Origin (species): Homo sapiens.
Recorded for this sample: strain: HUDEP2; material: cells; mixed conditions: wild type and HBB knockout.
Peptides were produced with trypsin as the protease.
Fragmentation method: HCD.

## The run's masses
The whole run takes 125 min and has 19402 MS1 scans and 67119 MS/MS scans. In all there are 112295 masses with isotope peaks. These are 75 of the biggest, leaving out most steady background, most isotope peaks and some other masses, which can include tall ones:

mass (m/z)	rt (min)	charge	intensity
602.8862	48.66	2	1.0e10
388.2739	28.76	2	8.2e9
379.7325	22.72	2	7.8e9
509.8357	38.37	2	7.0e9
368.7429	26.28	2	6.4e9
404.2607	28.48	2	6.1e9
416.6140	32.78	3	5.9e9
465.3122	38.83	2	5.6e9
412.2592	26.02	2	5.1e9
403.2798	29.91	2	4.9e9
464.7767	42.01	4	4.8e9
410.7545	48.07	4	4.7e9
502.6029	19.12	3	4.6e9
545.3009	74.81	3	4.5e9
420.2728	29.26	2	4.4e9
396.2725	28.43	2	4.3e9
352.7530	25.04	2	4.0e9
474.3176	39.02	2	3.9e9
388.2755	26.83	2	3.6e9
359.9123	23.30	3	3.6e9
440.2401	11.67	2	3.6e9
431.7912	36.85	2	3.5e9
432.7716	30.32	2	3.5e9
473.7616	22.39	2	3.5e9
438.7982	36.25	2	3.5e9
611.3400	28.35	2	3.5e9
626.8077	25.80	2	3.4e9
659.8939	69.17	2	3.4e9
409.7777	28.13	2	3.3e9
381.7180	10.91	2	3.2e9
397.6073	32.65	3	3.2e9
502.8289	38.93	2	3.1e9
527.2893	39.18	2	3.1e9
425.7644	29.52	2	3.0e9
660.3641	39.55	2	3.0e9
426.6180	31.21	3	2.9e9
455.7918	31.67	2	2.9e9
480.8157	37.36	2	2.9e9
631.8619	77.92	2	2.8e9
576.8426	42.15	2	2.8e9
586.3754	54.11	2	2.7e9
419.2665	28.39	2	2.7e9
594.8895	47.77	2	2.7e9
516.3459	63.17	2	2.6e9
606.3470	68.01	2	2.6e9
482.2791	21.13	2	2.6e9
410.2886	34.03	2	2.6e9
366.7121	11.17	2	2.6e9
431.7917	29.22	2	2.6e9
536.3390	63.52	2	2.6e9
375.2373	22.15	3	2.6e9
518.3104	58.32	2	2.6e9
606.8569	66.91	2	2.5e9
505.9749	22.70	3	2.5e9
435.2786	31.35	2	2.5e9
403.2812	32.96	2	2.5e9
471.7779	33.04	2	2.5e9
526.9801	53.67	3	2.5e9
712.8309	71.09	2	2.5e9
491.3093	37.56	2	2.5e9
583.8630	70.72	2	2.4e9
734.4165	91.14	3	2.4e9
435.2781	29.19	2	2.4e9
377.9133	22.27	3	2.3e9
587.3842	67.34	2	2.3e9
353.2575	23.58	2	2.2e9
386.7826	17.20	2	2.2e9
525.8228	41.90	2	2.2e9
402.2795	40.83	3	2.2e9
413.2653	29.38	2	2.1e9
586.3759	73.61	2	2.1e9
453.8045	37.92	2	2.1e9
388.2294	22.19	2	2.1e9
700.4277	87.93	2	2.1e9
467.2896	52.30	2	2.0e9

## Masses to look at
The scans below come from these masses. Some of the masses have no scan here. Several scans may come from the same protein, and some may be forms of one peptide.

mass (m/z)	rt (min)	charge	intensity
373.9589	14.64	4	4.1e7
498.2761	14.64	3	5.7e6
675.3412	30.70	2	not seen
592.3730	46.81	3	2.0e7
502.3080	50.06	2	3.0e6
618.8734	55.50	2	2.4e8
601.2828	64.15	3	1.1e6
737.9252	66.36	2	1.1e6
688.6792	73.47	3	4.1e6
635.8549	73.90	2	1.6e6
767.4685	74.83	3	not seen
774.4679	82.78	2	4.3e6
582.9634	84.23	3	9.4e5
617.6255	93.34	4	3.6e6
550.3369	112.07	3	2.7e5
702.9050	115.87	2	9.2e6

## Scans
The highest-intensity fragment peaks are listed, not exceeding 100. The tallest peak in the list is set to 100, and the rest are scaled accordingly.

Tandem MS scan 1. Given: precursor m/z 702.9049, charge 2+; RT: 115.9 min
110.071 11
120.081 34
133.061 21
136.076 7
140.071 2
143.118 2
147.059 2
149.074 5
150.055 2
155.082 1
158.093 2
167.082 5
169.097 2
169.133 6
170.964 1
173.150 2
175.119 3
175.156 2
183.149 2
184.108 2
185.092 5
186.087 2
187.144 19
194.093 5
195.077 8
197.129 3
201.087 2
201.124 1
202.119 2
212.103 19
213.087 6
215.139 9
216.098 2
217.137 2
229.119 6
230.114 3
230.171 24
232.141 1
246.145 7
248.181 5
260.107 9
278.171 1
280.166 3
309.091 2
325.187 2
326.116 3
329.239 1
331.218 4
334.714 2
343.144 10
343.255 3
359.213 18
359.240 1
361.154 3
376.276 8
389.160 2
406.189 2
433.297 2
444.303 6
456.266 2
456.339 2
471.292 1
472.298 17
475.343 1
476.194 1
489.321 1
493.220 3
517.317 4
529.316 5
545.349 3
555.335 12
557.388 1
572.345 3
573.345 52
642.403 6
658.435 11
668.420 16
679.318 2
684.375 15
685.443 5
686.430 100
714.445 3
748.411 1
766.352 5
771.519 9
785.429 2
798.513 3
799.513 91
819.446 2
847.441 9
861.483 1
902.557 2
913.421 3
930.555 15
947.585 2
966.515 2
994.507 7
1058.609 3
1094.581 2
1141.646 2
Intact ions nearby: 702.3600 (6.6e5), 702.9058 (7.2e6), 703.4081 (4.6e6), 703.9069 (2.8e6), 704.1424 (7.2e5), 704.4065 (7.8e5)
Marked peaks:
y1 +N: 133.061
y2 +L: 246.145
b1 +[TMT6plex]-E: 359.213
b2 +I: 472.298
b3 +T: 573.345
b4 +L: 686.430
b5 +L: 799.513
b6 +M: 930.555
b7 +Q: 1058.609
y2-NH3: 229.119
b3-H2O: 555.335
b4-H2O: 668.420
b8-H2O: 1141.646
a1: 331.218
a2: 444.303
a3: 545.349
a4: 658.435
a5: 771.519
a6: 902.557
IT-CO internal: 187.144
IT-H2O internal: 197.129
QT-CO internal: 202.119
QT-H2O internal: 212.103
IT internal: 215.139
QT internal: 230.114
MQ internal: 260.107
MQT-H2O internal: 343.144
MQT internal: 361.154
cleaved tag: 230.171
Shortlist: {"[TMT6plex]-EITLLMQTLN": 0.99}
Protein: Alpha-taxilin (TXLNA, P40222)

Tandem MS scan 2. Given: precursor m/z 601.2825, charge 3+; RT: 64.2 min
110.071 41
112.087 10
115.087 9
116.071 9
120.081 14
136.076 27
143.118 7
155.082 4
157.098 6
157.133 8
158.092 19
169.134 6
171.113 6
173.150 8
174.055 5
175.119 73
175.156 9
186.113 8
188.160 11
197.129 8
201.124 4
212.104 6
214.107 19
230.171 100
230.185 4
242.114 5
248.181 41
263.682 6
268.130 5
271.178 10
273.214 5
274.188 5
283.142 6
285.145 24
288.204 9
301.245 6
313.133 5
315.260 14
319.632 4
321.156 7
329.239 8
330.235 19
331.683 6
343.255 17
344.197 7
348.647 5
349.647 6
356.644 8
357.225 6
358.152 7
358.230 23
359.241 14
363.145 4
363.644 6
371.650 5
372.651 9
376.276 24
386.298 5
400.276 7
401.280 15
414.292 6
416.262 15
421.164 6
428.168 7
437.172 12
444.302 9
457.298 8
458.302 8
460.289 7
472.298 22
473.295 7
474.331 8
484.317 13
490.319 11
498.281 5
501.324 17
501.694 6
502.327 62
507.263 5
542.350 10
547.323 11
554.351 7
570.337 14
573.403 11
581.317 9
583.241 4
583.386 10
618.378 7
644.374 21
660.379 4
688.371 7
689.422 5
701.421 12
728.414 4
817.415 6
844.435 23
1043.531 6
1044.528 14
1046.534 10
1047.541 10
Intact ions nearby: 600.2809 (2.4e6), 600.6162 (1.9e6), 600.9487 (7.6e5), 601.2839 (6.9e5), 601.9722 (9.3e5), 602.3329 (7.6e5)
Marked peaks: none
Shortlist: unassigned

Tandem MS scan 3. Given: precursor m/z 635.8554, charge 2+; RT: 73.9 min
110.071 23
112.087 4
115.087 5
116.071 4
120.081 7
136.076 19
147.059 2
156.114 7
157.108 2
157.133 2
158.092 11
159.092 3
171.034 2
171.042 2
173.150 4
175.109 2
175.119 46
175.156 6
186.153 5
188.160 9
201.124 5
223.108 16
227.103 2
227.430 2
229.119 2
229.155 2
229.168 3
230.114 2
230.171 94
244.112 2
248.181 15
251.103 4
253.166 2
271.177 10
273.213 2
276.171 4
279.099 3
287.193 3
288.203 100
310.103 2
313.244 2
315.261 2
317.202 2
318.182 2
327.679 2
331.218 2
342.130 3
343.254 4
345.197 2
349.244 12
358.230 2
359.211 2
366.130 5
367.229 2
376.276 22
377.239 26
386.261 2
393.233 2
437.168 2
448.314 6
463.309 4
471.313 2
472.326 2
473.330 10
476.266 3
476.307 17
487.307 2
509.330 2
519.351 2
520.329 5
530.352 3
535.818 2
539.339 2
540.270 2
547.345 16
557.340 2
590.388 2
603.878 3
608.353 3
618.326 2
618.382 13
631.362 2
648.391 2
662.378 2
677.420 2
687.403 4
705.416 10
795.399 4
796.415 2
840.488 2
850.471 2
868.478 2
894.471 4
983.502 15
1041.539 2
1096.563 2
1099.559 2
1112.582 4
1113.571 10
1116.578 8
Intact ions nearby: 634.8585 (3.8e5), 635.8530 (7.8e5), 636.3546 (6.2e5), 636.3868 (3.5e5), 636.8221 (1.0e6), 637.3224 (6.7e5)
Marked peaks:
y1 +R: 175.119
y2 +I: 288.203
y7: 795.399
y8 +V: 894.471
b1 +[TMT6plex]-F: 377.239
b2 +V: 476.307
b3 +A: 547.345
b4 +A: 618.382
b5 +S: 705.416
b6 +Y: 868.478
b7 +D: 983.502
y1-H2O: 157.108
y1-NH3: 158.092
y2-NH3: 271.177
b5-H2O: 687.403
b6-H2O: 850.471
a1: 349.244
a2: 448.314
a3: 519.351
a4: 590.388
a5: 677.420
a6: 840.488
DI-CO internal: 201.124
SY-CO internal: 223.108
DI internal: 229.119
AAS internal: 230.114
SY internal: 251.103
YD internal: 279.099
SYD internal: 366.130
ASYD internal: 437.168
Imm-R-NH3: 112.087
Imm-F: 120.081
Imm-Y: 136.076
cleaved tag: 230.171
Shortlist: {"[TMT6plex]-FVAASYDIR": 0.99}
Protein: Meckelin (TMEM67, Q5HYA8)

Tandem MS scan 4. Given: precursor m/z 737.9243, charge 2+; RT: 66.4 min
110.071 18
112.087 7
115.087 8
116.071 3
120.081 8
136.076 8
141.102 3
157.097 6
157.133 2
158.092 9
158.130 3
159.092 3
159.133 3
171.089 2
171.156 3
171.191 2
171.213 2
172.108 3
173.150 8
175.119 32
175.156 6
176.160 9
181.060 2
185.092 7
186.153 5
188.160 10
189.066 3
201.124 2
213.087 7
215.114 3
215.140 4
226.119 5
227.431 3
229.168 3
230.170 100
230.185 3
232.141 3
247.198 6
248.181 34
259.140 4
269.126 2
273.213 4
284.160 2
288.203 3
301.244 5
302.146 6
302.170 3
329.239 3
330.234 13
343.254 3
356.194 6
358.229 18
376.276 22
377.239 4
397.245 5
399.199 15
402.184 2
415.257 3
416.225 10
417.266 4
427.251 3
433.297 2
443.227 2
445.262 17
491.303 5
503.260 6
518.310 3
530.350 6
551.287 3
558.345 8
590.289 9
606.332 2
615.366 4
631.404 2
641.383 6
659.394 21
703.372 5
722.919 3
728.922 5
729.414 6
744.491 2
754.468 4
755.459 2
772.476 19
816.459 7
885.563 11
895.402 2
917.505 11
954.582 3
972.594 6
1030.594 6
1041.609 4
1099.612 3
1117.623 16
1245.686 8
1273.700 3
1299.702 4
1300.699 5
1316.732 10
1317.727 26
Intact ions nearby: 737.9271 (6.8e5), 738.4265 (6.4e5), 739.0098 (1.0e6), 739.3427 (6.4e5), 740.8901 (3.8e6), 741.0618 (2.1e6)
Marked peaks:
y1 +R: 175.119
y2 +G: 232.141
y4 +PS: 416.225
y5 +S: 503.260
y6 +S: 590.289
y7 +I: 703.372
y8 +L: 816.459
y9 +T: 917.505
y10 +I: 1030.594
y11 +S: 1117.623
b1 +[TMT6plex]-Q: 358.229
b2 +S: 445.262
b3 +I: 558.345
b4 +T: 659.394
b5 +L: 772.476
b6 +I: 885.563
b7 +S: 972.594
y1-NH3: 158.092
y2-NH3: 215.114
y3-NH3: 302.146
y4-NH3: 399.199
y11-H2O: 1099.612
b2-H2O: 427.251
b4-H2O: 641.383
b5-H2O: 754.468
b7-H2O: 954.582
b8-H2O: 1041.609
a1: 330.234
a2: 417.266
a3: 530.350
prec-H2O²⁺: 728.922
prec-NH3²⁺: 729.414
SIT-H2O internal: 284.160
SIT internal: 302.170
SITL internal: 415.257
Imm-R-NH3: 112.087
cleaved tag: 230.170
Shortlist: {"[TMT6plex]-QSITLISSPSGR": 0.99}
Protein: Zinc finger SWIM domain-containing protein 7 (ZSWIM7, Q19AV6)

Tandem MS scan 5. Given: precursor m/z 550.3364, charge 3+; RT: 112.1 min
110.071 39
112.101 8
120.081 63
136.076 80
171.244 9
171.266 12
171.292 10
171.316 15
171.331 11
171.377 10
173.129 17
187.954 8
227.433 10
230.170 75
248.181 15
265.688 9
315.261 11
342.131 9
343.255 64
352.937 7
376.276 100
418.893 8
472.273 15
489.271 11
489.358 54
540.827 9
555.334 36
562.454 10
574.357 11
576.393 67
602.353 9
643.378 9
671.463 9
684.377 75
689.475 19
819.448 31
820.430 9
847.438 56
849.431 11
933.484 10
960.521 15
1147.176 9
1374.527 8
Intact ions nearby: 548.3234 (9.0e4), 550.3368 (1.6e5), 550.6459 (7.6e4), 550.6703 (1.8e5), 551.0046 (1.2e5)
Marked peaks:
y1 +K[TMT6plex]: 376.276
y2 +L: 489.358
y3 +S: 576.393
y4 +L: 689.475
b1 +[TMT6plex]-I: 343.255
b3 +PD: 555.334
b4 +E: 684.377
b5 +Y: 847.438
b6 +L: 960.521
y4-H2O: 671.463
a1: 315.261
a5: 819.448
PDE internal: 342.131
Imm-Y: 136.076
cleaved tag: 230.170
Shortlist: {"[TMT6plex]-IPDEYLLSLK[TMT6plex]": 0.99}
Protein: Zinc finger SWIM domain-containing protein 7 (ZSWIM7, Q19AV6)

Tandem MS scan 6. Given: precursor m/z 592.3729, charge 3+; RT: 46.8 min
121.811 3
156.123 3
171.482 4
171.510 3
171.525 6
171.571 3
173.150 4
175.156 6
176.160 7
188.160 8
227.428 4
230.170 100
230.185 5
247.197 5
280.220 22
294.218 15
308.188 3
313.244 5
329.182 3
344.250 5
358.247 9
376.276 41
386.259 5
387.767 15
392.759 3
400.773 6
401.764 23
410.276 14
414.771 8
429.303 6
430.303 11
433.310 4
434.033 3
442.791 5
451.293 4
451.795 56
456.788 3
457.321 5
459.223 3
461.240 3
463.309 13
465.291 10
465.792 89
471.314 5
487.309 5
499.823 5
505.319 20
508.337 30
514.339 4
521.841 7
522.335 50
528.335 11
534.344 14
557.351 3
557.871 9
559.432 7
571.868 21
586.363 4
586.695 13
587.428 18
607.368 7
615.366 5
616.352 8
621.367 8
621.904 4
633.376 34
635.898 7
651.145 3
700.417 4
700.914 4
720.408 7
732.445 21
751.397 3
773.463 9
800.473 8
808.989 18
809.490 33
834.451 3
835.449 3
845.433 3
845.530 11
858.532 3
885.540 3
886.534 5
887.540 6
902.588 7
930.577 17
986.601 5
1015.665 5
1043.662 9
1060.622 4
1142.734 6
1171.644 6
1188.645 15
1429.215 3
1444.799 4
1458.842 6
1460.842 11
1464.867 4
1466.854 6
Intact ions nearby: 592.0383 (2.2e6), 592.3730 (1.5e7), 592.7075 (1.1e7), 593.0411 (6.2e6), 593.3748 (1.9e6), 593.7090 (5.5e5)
Marked peaks:
y1 +K[TMT6plex]: 376.276
y2 +E: 505.319
y3 +Q: 633.376
y4 +V: 732.445
y5 +L: 845.530
y7 +SQ: 1060.622
b1 +[TMT6plex]-K[TMT6plex]: 587.428
b1²⁺: 294.218
b2²⁺ +Q: 358.247
b3²⁺ +S: 401.764
b4 +Q: 930.577
b4²⁺: 465.792
b5 +L: 1043.662
b5²⁺: 522.335
b6 +V: 1142.734
b6²⁺: 571.868
b7²⁺ +Q: 635.898
b8²⁺ +E: 700.417
y2-H2O: 487.309
y3-H2O: 615.366
y3-NH3: 616.352
y3-H2O²⁺: 308.188
y8-NH3: 1171.644
b3-H2O²⁺: 392.759
b4-H2O²⁺: 456.788
a1: 559.432
a4: 902.588
a5: 1015.665
prec-H2O³⁺: 586.363
prec-NH3³⁺: 586.695
SQL internal: 329.182
cleaved tag: 230.170
b8²⁺ isotope: 700.914
Shortlist: {"[TMT6plex]-K[TMT6plex]QSQLVQEK[TMT6plex]": 0.99}
Protein: Alpha-taxilin (TXLNA, P40222)

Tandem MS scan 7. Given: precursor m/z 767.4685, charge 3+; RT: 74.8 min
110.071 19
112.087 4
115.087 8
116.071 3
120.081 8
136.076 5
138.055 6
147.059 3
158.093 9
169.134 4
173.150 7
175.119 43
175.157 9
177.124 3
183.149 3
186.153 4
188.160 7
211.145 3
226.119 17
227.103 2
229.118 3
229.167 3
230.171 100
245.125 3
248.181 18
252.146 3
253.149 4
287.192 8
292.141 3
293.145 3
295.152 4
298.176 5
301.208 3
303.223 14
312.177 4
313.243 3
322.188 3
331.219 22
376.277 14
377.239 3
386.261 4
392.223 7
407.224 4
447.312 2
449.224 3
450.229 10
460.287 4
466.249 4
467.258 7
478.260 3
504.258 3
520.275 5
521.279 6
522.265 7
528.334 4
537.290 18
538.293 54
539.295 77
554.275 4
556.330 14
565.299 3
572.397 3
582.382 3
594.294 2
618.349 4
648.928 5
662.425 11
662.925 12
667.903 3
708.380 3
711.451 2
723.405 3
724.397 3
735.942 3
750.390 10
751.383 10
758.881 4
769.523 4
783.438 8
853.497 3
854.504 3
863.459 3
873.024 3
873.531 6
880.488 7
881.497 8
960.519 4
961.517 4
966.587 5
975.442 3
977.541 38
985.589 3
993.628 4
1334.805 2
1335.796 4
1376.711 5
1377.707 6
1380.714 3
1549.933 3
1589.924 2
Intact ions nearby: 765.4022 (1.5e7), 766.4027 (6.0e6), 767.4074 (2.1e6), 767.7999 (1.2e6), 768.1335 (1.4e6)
Marked peaks:
y1 +R: 175.119
y4 +VVS: 460.287
y7 +PPE: 783.438
y7²⁺: 392.223
y8 +P: 880.488
y9 +P: 977.541
y10 +K[TMT6plex]: 1334.805
y10²⁺: 667.903
y14²⁺: 873.024
y16²⁺ +PQ: 985.589
b1 +[TMT6plex]-T: 331.219
b3 +PQ: 556.330
b6 +PVT: 853.497
b7 +I: 966.587
b8²⁺ +K[TMT6plex]: 662.425
y1-NH3: 158.093
y2-NH3: 245.125
y8-NH3: 863.459
y9-NH3: 960.519
a1: 303.223
a3: 528.334
PVT internal: 298.176
PPPEV internal: 520.275
TIK[TMT6plex] internal: 572.397
Imm-R-NH3: 112.087
cleaved tag: 230.171
b8²⁺ isotope: 662.925
y9-NH3 isotope: 961.517
Shortlist: {"[TMT6plex]-TPQPVTIK[TMT6plex]PPPPEVVSR": 0.90}
Protein: Protein CASC3 (CASC3, O15234)

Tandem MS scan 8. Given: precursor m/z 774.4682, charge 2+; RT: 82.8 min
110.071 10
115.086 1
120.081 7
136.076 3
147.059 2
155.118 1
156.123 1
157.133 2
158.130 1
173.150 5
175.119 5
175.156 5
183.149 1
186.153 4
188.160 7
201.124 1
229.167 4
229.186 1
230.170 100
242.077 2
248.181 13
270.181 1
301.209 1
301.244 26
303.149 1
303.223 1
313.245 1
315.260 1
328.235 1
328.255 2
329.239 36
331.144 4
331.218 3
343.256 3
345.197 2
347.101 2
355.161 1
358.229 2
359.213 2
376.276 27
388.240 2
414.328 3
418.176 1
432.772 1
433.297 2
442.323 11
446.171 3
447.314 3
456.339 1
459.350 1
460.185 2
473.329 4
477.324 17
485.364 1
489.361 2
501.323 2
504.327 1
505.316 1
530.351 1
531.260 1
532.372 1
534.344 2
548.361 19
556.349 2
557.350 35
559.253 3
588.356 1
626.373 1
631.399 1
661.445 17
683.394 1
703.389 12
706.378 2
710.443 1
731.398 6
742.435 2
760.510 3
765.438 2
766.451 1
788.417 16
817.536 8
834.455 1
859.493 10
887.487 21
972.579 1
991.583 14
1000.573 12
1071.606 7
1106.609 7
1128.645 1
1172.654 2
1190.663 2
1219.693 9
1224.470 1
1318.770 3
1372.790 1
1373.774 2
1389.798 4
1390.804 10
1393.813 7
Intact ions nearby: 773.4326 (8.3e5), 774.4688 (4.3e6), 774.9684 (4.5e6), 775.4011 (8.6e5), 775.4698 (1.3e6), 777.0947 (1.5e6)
Marked peaks:
y1 +K[+229.1629]: 376.276
y2 +T: 477.324
y3 +A: 548.361
y4 +L: 661.445
y5 +V: 760.510
y6 +G: 817.536
y7 +C[+71.0371]: 991.583
y8 +D: 1106.609
y9 +I: 1219.693
b1 +[+229.1629]-V: 329.239
b2 +I: 442.323
b3 +D: 557.350
b4 +C[+71.0371]: 731.398
b5 +G: 788.417
b6 +V: 887.487
b7 +L: 1000.573
b8 +A: 1071.606
b9 +T: 1172.654
y3-H2O: 530.351
a1: 301.244
a2: 414.328
a6: 859.493
a7: 972.579
GVL internal: 270.181
C[+71.0371]GV internal: 331.144
DC[+71.0371]G internal: 347.101
DC[+71.0371]GV internal: 446.171
IDC[+71.0371]G internal: 460.185
cleaved tag: 230.170
Shortlist: {"[+229.1629]-VIDC[+71.0371]GVLATK[+229.1629]": 0.90}
Protein: NK-tumor recognition protein (NKTR, P30414)

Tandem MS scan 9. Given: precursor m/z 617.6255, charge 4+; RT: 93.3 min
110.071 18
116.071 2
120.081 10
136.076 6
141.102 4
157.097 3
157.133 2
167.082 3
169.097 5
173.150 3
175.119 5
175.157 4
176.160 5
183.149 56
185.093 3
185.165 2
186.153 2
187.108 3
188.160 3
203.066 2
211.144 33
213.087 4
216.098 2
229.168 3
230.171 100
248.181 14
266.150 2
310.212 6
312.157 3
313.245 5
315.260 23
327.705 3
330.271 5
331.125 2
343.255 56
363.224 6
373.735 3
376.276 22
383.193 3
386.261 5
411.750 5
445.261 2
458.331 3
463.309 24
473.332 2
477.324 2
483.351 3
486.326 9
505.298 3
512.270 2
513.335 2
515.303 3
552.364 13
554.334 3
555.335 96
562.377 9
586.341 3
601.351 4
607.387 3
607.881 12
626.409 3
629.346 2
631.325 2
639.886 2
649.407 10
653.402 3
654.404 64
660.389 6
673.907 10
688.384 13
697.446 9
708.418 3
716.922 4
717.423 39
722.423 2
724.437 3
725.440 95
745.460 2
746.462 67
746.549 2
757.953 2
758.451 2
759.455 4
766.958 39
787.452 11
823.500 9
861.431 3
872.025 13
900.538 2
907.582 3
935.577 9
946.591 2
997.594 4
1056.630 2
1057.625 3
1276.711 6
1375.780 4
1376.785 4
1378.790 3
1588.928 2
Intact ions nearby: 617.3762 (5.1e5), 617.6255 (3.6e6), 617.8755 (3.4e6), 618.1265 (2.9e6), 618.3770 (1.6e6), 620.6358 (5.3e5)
Marked peaks:
y1 +K[TMT6plex]: 376.276
y2 +S: 463.309
y3 +V: 562.377
y4 +S: 649.407
y5 +P: 746.462
y5²⁺: 373.735
y6²⁺ +K[TMT6plex]: 552.364
y8²⁺ +DQ: 673.907
y9²⁺ +S: 717.423
y10²⁺ +V: 766.958
y11²⁺ +I: 823.500
y12²⁺ +P: 872.025
b1 +[TMT6plex]-I: 343.255
b3 +PD: 555.335
b4 +V: 654.404
b5 +A: 725.440
b7 +PI: 935.577
y7-H2O²⁺: 607.387
y7-NH3²⁺: 607.881
y9-H2O²⁺: 708.418
y10-H2O²⁺: 757.953
y10-NH3²⁺: 758.451
a1: 315.260
a4: 626.409
a5: 697.446
a7: 907.582
AP-CO internal: 141.102
PS-CO internal: 157.097
PS-H2O internal: 167.082
AP internal: 169.097
PI-CO internal: 183.149
PS internal: 185.093
VS internal: 187.108
SD internal: 203.066
PI internal: 211.144
PD internal: 213.087
PIV internal: 310.212
PDV internal: 312.157
SDQ internal: 331.125
PDVA internal: 383.193
QK[TMT6plex]-CO internal: 458.331
QK[TMT6plex] internal: 486.326
PIVSD internal: 512.270
DQK[TMT6plex] internal: 601.351
SDQK[TMT6plex] internal: 688.384
cleaved tag: 230.171
Shortlist: {"[TMT6plex]-IPDVAPIVSDQK[TMT6plex]PSVSK[TMT6plex]": 0.99}
Protein: NK-tumor recognition protein (NKTR, P30414)

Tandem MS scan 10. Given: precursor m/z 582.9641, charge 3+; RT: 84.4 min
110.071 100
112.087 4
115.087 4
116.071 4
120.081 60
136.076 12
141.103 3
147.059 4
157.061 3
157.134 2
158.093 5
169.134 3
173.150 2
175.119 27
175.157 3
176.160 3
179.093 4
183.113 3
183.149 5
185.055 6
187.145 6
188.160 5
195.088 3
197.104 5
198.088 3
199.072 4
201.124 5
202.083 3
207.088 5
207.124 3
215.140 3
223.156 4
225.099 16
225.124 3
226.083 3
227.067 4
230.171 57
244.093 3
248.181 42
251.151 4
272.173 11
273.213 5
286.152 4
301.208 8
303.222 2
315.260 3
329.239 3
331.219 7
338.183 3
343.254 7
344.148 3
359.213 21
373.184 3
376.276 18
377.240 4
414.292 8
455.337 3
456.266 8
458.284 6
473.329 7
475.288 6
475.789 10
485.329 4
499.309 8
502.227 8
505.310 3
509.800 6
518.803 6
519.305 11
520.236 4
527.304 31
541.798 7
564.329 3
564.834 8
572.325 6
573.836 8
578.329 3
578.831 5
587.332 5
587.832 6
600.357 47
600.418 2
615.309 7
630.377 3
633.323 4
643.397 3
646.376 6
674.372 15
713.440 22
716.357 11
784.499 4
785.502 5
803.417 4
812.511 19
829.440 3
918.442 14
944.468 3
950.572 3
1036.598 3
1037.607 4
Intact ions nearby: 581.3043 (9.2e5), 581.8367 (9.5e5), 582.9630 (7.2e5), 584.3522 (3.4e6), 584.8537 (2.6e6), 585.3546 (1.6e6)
Marked peaks: none
Shortlist: no confident match

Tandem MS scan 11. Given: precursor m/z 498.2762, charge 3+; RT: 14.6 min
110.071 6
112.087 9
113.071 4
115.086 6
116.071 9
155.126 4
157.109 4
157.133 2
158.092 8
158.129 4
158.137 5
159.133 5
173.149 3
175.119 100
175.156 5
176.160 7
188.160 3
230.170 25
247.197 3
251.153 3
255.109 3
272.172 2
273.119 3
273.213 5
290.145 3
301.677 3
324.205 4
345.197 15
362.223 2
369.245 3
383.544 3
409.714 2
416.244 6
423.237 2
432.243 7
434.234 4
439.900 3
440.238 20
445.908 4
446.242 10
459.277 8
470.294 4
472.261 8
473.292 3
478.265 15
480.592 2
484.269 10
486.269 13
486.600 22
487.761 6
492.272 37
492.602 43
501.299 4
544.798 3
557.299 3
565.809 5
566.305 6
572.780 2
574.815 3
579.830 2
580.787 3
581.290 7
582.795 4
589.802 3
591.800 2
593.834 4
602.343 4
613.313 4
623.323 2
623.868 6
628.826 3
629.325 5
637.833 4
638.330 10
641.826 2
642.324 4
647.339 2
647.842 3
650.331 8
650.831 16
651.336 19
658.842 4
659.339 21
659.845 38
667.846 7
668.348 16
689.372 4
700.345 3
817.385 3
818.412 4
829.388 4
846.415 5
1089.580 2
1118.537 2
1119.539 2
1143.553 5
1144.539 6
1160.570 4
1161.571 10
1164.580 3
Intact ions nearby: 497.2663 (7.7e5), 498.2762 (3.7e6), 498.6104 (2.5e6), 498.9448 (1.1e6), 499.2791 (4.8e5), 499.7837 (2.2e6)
Marked peaks:
y1 +R: 175.119
y2 +D: 290.145
y3²⁺ +K[TMT6plex]: 324.205
y5²⁺ +SE: 432.243
y7²⁺ +RE: 574.815
y7³⁺: 383.544
b1 +[TMT6plex]-D: 345.197
b2 +R: 501.299
b2²⁺: 251.153
b5 +ESE: 846.415
b6²⁺ +K[TMT6plex]: 602.343
y1-H2O: 157.109
y1-NH3: 158.092
y2-NH3: 273.119
y5-H2O²⁺: 423.237
y6-H2O²⁺: 487.761
y7-H2O²⁺: 565.809
y7-NH3²⁺: 566.305
b2-NH3: 484.269
b3-NH3: 613.313
b4-NH3: 700.345
b5-NH3: 829.388
b7-NH3²⁺: 651.336
prec-H2O³⁺: 492.272
prec-NH3³⁺: 492.602
K[TMT6plex]D internal: 473.292
Imm-R-NH3: 112.087
cleaved tag: 230.170
Shortlist: {"[TMT6plex]-DRESEK[TMT6plex]DR": 0.99}
Protein: Pre-mRNA-processing factor 40 homolog A (PRPF40A, O75400)

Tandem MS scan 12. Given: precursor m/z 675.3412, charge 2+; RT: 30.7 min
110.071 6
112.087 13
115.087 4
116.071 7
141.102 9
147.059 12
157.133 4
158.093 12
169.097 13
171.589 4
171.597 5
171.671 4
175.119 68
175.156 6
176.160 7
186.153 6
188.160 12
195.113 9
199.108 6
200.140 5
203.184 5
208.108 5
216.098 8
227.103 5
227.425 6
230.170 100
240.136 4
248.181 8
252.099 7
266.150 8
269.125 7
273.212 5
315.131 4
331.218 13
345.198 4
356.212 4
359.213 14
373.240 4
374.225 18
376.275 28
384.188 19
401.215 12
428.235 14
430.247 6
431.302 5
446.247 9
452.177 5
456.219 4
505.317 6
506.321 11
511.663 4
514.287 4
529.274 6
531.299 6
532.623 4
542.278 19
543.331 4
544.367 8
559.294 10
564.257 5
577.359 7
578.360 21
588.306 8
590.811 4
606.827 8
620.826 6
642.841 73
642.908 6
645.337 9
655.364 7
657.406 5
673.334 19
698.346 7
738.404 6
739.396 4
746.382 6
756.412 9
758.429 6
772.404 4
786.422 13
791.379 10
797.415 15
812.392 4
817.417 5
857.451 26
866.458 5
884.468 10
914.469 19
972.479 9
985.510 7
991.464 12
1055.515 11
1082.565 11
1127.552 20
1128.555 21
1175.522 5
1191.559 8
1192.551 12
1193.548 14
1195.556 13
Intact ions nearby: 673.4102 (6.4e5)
Marked peaks:
y1 +R: 175.119
y4 +C[+71.0371]SQ: 564.257
y6 +NL: 791.379
y8 +AE: 991.464
b1 +[+229.1629]-E: 359.213
b2 +A: 430.247
b3 +E: 559.294
b4 +N: 673.334
b5 +L: 786.422
y1-NH3: 158.093
a1: 331.218
a3: 531.299
a4: 645.337
a5: 758.429
Imm-R-NH3: 112.087
cleaved tag: 230.170
Shortlist: {"[+229.1629]-EAENLC[+71.0371]SQR": 0.90}
Protein: Meckelin (TMEM67, Q5HYA8)

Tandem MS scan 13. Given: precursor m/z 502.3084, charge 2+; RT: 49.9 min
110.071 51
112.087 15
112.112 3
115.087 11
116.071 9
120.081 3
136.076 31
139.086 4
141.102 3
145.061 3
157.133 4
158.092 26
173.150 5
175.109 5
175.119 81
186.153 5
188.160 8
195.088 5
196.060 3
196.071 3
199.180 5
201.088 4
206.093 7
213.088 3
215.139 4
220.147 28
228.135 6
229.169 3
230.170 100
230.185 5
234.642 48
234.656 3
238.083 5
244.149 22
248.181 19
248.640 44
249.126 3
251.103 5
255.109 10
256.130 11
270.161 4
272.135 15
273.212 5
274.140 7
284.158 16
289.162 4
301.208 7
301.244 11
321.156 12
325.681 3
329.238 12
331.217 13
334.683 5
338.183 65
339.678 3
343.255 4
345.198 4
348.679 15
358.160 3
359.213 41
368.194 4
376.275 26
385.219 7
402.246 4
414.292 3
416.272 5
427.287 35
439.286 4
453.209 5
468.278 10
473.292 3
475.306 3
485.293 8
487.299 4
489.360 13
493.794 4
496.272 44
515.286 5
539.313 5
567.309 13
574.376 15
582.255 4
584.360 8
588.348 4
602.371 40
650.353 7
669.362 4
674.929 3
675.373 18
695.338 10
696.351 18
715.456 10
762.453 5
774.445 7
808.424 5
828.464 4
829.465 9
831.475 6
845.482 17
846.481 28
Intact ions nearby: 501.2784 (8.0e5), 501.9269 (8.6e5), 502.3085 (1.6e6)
Marked peaks:
y1 +R: 175.119
y2 +N: 289.162
y3 +L: 402.246
y5 +SV: 588.348
y6 +S: 675.373
b1 +[TMT6plex]-V: 329.238
b2 +S: 416.272
b4 +SV: 602.371
b5 +L: 715.456
y1-NH3: 158.092
y2-NH3: 272.135
y3-NH3: 385.219
b3-H2O: 485.293
b4-H2O: 584.360
a1: 301.244
a3: 475.306
a4: 574.376
prec-NH3²⁺: 493.794
SSV-H2O internal: 256.130
SSV internal: 274.140
Imm-R-NH3: 112.087
cleaved tag: 230.170
Shortlist: {"[TMT6plex]-VSSVLNR": 0.90}
Protein: Nuclear receptor 2C2-associated protein (NR2C2AP, Q86WQ0)
Probably co-isolated: [TMT6plex]-EHAELIEDYR/3 at m/z 501.93, with y2 338.183, y3 453.209, b2 496.272, b3 567.309, y4 582.255, y5 695.338, b4 696.351, y6 808.424

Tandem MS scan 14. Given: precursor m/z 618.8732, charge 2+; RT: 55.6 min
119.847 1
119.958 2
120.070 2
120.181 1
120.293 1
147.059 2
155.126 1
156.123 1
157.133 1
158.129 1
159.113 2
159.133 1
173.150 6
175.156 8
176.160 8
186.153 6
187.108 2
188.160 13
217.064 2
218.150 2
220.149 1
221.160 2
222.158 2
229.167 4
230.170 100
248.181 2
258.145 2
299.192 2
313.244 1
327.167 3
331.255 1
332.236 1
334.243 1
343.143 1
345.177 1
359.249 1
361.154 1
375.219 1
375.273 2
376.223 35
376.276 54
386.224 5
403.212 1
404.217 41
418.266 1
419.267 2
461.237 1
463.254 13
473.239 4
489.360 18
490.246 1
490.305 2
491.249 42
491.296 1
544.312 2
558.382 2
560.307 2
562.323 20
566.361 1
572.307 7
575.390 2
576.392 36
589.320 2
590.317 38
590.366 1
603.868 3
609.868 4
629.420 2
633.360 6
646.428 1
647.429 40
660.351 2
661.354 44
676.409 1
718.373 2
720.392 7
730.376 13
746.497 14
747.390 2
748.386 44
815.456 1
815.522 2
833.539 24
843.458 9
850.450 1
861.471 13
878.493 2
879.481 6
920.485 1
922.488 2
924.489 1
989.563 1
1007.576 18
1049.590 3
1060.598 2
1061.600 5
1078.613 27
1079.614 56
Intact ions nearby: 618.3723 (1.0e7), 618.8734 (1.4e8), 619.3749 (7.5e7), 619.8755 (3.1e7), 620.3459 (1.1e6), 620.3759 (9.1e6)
Marked peaks:
y1 +K[+229.1629]: 376.276
y2 +I: 489.360
y3 +S: 576.392
y4 +A: 647.429
y5 +V: 746.497
b1 +[+229.1629]-C[+71.0371]: 404.217
b2 +S: 491.249
b3 +V: 590.317
b4 +A: 661.354
b5 +S: 748.386
b6 +I: 861.471
y1-NH3: 359.249
y3-H2O: 558.382
y4-H2O: 629.420
y6-H2O: 815.522
b2-H2O: 473.239
b3-H2O: 572.307
b5-H2O: 730.376
b6-H2O: 843.458
a1: 376.223
a2: 463.254
a3: 562.323
a4: 633.360
a5: 720.392
prec-H2O²⁺: 609.868
SV-CO internal: 159.113
SV internal: 187.108
SVA internal: 258.145
SVAS internal: 345.177
cleaved tag: 230.170
Shortlist: {"[+229.1629]-C[+71.0371]SVASIK[+229.1629]": 0.90}
Protein: Eukaryotic translation initiation factor 2 subunit 2 (EIF2S2, P20042)

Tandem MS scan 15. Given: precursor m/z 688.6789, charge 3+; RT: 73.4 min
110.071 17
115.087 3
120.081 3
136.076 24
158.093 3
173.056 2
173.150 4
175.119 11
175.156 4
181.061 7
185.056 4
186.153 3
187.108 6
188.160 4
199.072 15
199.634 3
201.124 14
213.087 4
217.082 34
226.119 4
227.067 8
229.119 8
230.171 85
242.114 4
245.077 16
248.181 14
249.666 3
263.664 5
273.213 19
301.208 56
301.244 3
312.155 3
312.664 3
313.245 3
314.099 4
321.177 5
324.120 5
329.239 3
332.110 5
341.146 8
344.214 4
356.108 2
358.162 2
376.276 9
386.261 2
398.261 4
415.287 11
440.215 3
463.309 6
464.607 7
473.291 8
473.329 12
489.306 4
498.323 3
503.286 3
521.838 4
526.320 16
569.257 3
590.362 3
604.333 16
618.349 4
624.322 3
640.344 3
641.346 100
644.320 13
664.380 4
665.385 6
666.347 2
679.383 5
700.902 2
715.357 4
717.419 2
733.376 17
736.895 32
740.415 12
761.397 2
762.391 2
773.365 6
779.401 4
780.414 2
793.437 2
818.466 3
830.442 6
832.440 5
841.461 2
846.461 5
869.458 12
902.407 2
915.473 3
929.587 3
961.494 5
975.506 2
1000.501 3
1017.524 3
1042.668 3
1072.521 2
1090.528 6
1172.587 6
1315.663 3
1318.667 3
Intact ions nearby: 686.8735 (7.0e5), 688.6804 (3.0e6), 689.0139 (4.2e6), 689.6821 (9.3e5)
Marked peaks:
b1 +[TMT6plex]-A: 301.208
b2 +P: 398.261
b3 +Q: 526.320
b4 +D: 641.346
b5 +V: 740.415
b6 +E: 869.458
b7 +M: 1000.501
b8²⁺ +K[TMT6plex]: 679.383
b9²⁺ +D: 736.895
b10²⁺ +L: 793.437
b12²⁺ +ED: 915.473
y2-H2O: 217.082
y3-H2O: 332.110
b4-NH3: 624.322
a1: 273.213
a3: 498.323
a6: 841.461
PQD internal: 341.146
DLE internal: 358.162
PQDV internal: 440.215
PQDVE internal: 569.257
MK[TMT6plex]D internal: 604.333
EMK[TMT6plex] internal: 618.349
VEMK[TMT6plex] internal: 717.419
EMK[TMT6plex]D internal: 733.376
cleaved tag: 230.171
Shortlist: {"[TMT6plex]-APQDVEMK[TMT6plex]DLEDES": 0.99}
Protein: Uncharacterized protein C11orf98 (C11orf98, E9PRG8)

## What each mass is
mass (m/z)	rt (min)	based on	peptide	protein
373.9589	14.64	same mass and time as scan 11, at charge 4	[TMT6plex]-DRESEK[TMT6plex]DR	PRPF40A
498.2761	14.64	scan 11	[TMT6plex]-DRESEK[TMT6plex]DR	PRPF40A
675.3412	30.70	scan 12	[+229.1629]-EAENLC[+71.0371]SQR	TMEM67
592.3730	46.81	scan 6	[TMT6plex]-K[TMT6plex]QSQLVQEK[TMT6plex]	TXLNA
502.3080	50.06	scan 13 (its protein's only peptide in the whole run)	[TMT6plex]-VSSVLNR	NR2C2AP (rests on one peptide)
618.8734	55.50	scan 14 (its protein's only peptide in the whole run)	[+229.1629]-C[+71.0371]SVASIK[+229.1629]	EIF2S2 (rests on one peptide)
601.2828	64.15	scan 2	unknown	-
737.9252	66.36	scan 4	[TMT6plex]-QSITLISSPSGR	ZSWIM7
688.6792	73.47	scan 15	[TMT6plex]-APQDVEMK[TMT6plex]DLEDES	C11orf98
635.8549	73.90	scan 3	[TMT6plex]-FVAASYDIR	TMEM67
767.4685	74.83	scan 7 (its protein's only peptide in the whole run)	[TMT6plex]-TPQPVTIK[TMT6plex]PPPPEVVSR	CASC3 (rests on one peptide)
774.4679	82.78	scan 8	[+229.1629]-VIDC[+71.0371]GVLATK[+229.1629]	NKTR
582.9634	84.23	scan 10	unknown	-
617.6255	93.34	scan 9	[TMT6plex]-IPDVAPIVSDQK[TMT6plex]PSVSK[TMT6plex]	NKTR
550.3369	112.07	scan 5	[TMT6plex]-IPDEYLLSLK[TMT6plex]	ZSWIM7
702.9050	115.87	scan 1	[TMT6plex]-EITLLMQTLN	TXLNA

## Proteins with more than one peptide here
- Scans 1 and 6: 2 peptides of Alpha-taxilin (TXLNA, P40222). These scans cover residues 171-180 and 216-224 of its 546 residues.
- Scans 3 and 12: 2 peptides of Meckelin (TMEM67, Q5HYA8). These scans cover residues 332-340 and 812-820 of its 995 residues.
- Scans 4 and 5: 2 peptides of Zinc finger SWIM domain-containing protein 7 (ZSWIM7, Q19AV6). These scans cover residues 26-35 and 52-63 of its 140 residues.
- Scans 8 and 9: 2 peptides of NK-tumor recognition protein (NKTR, P30414). These scans cover residues 170-179 and 312-328 of its 1462 residues.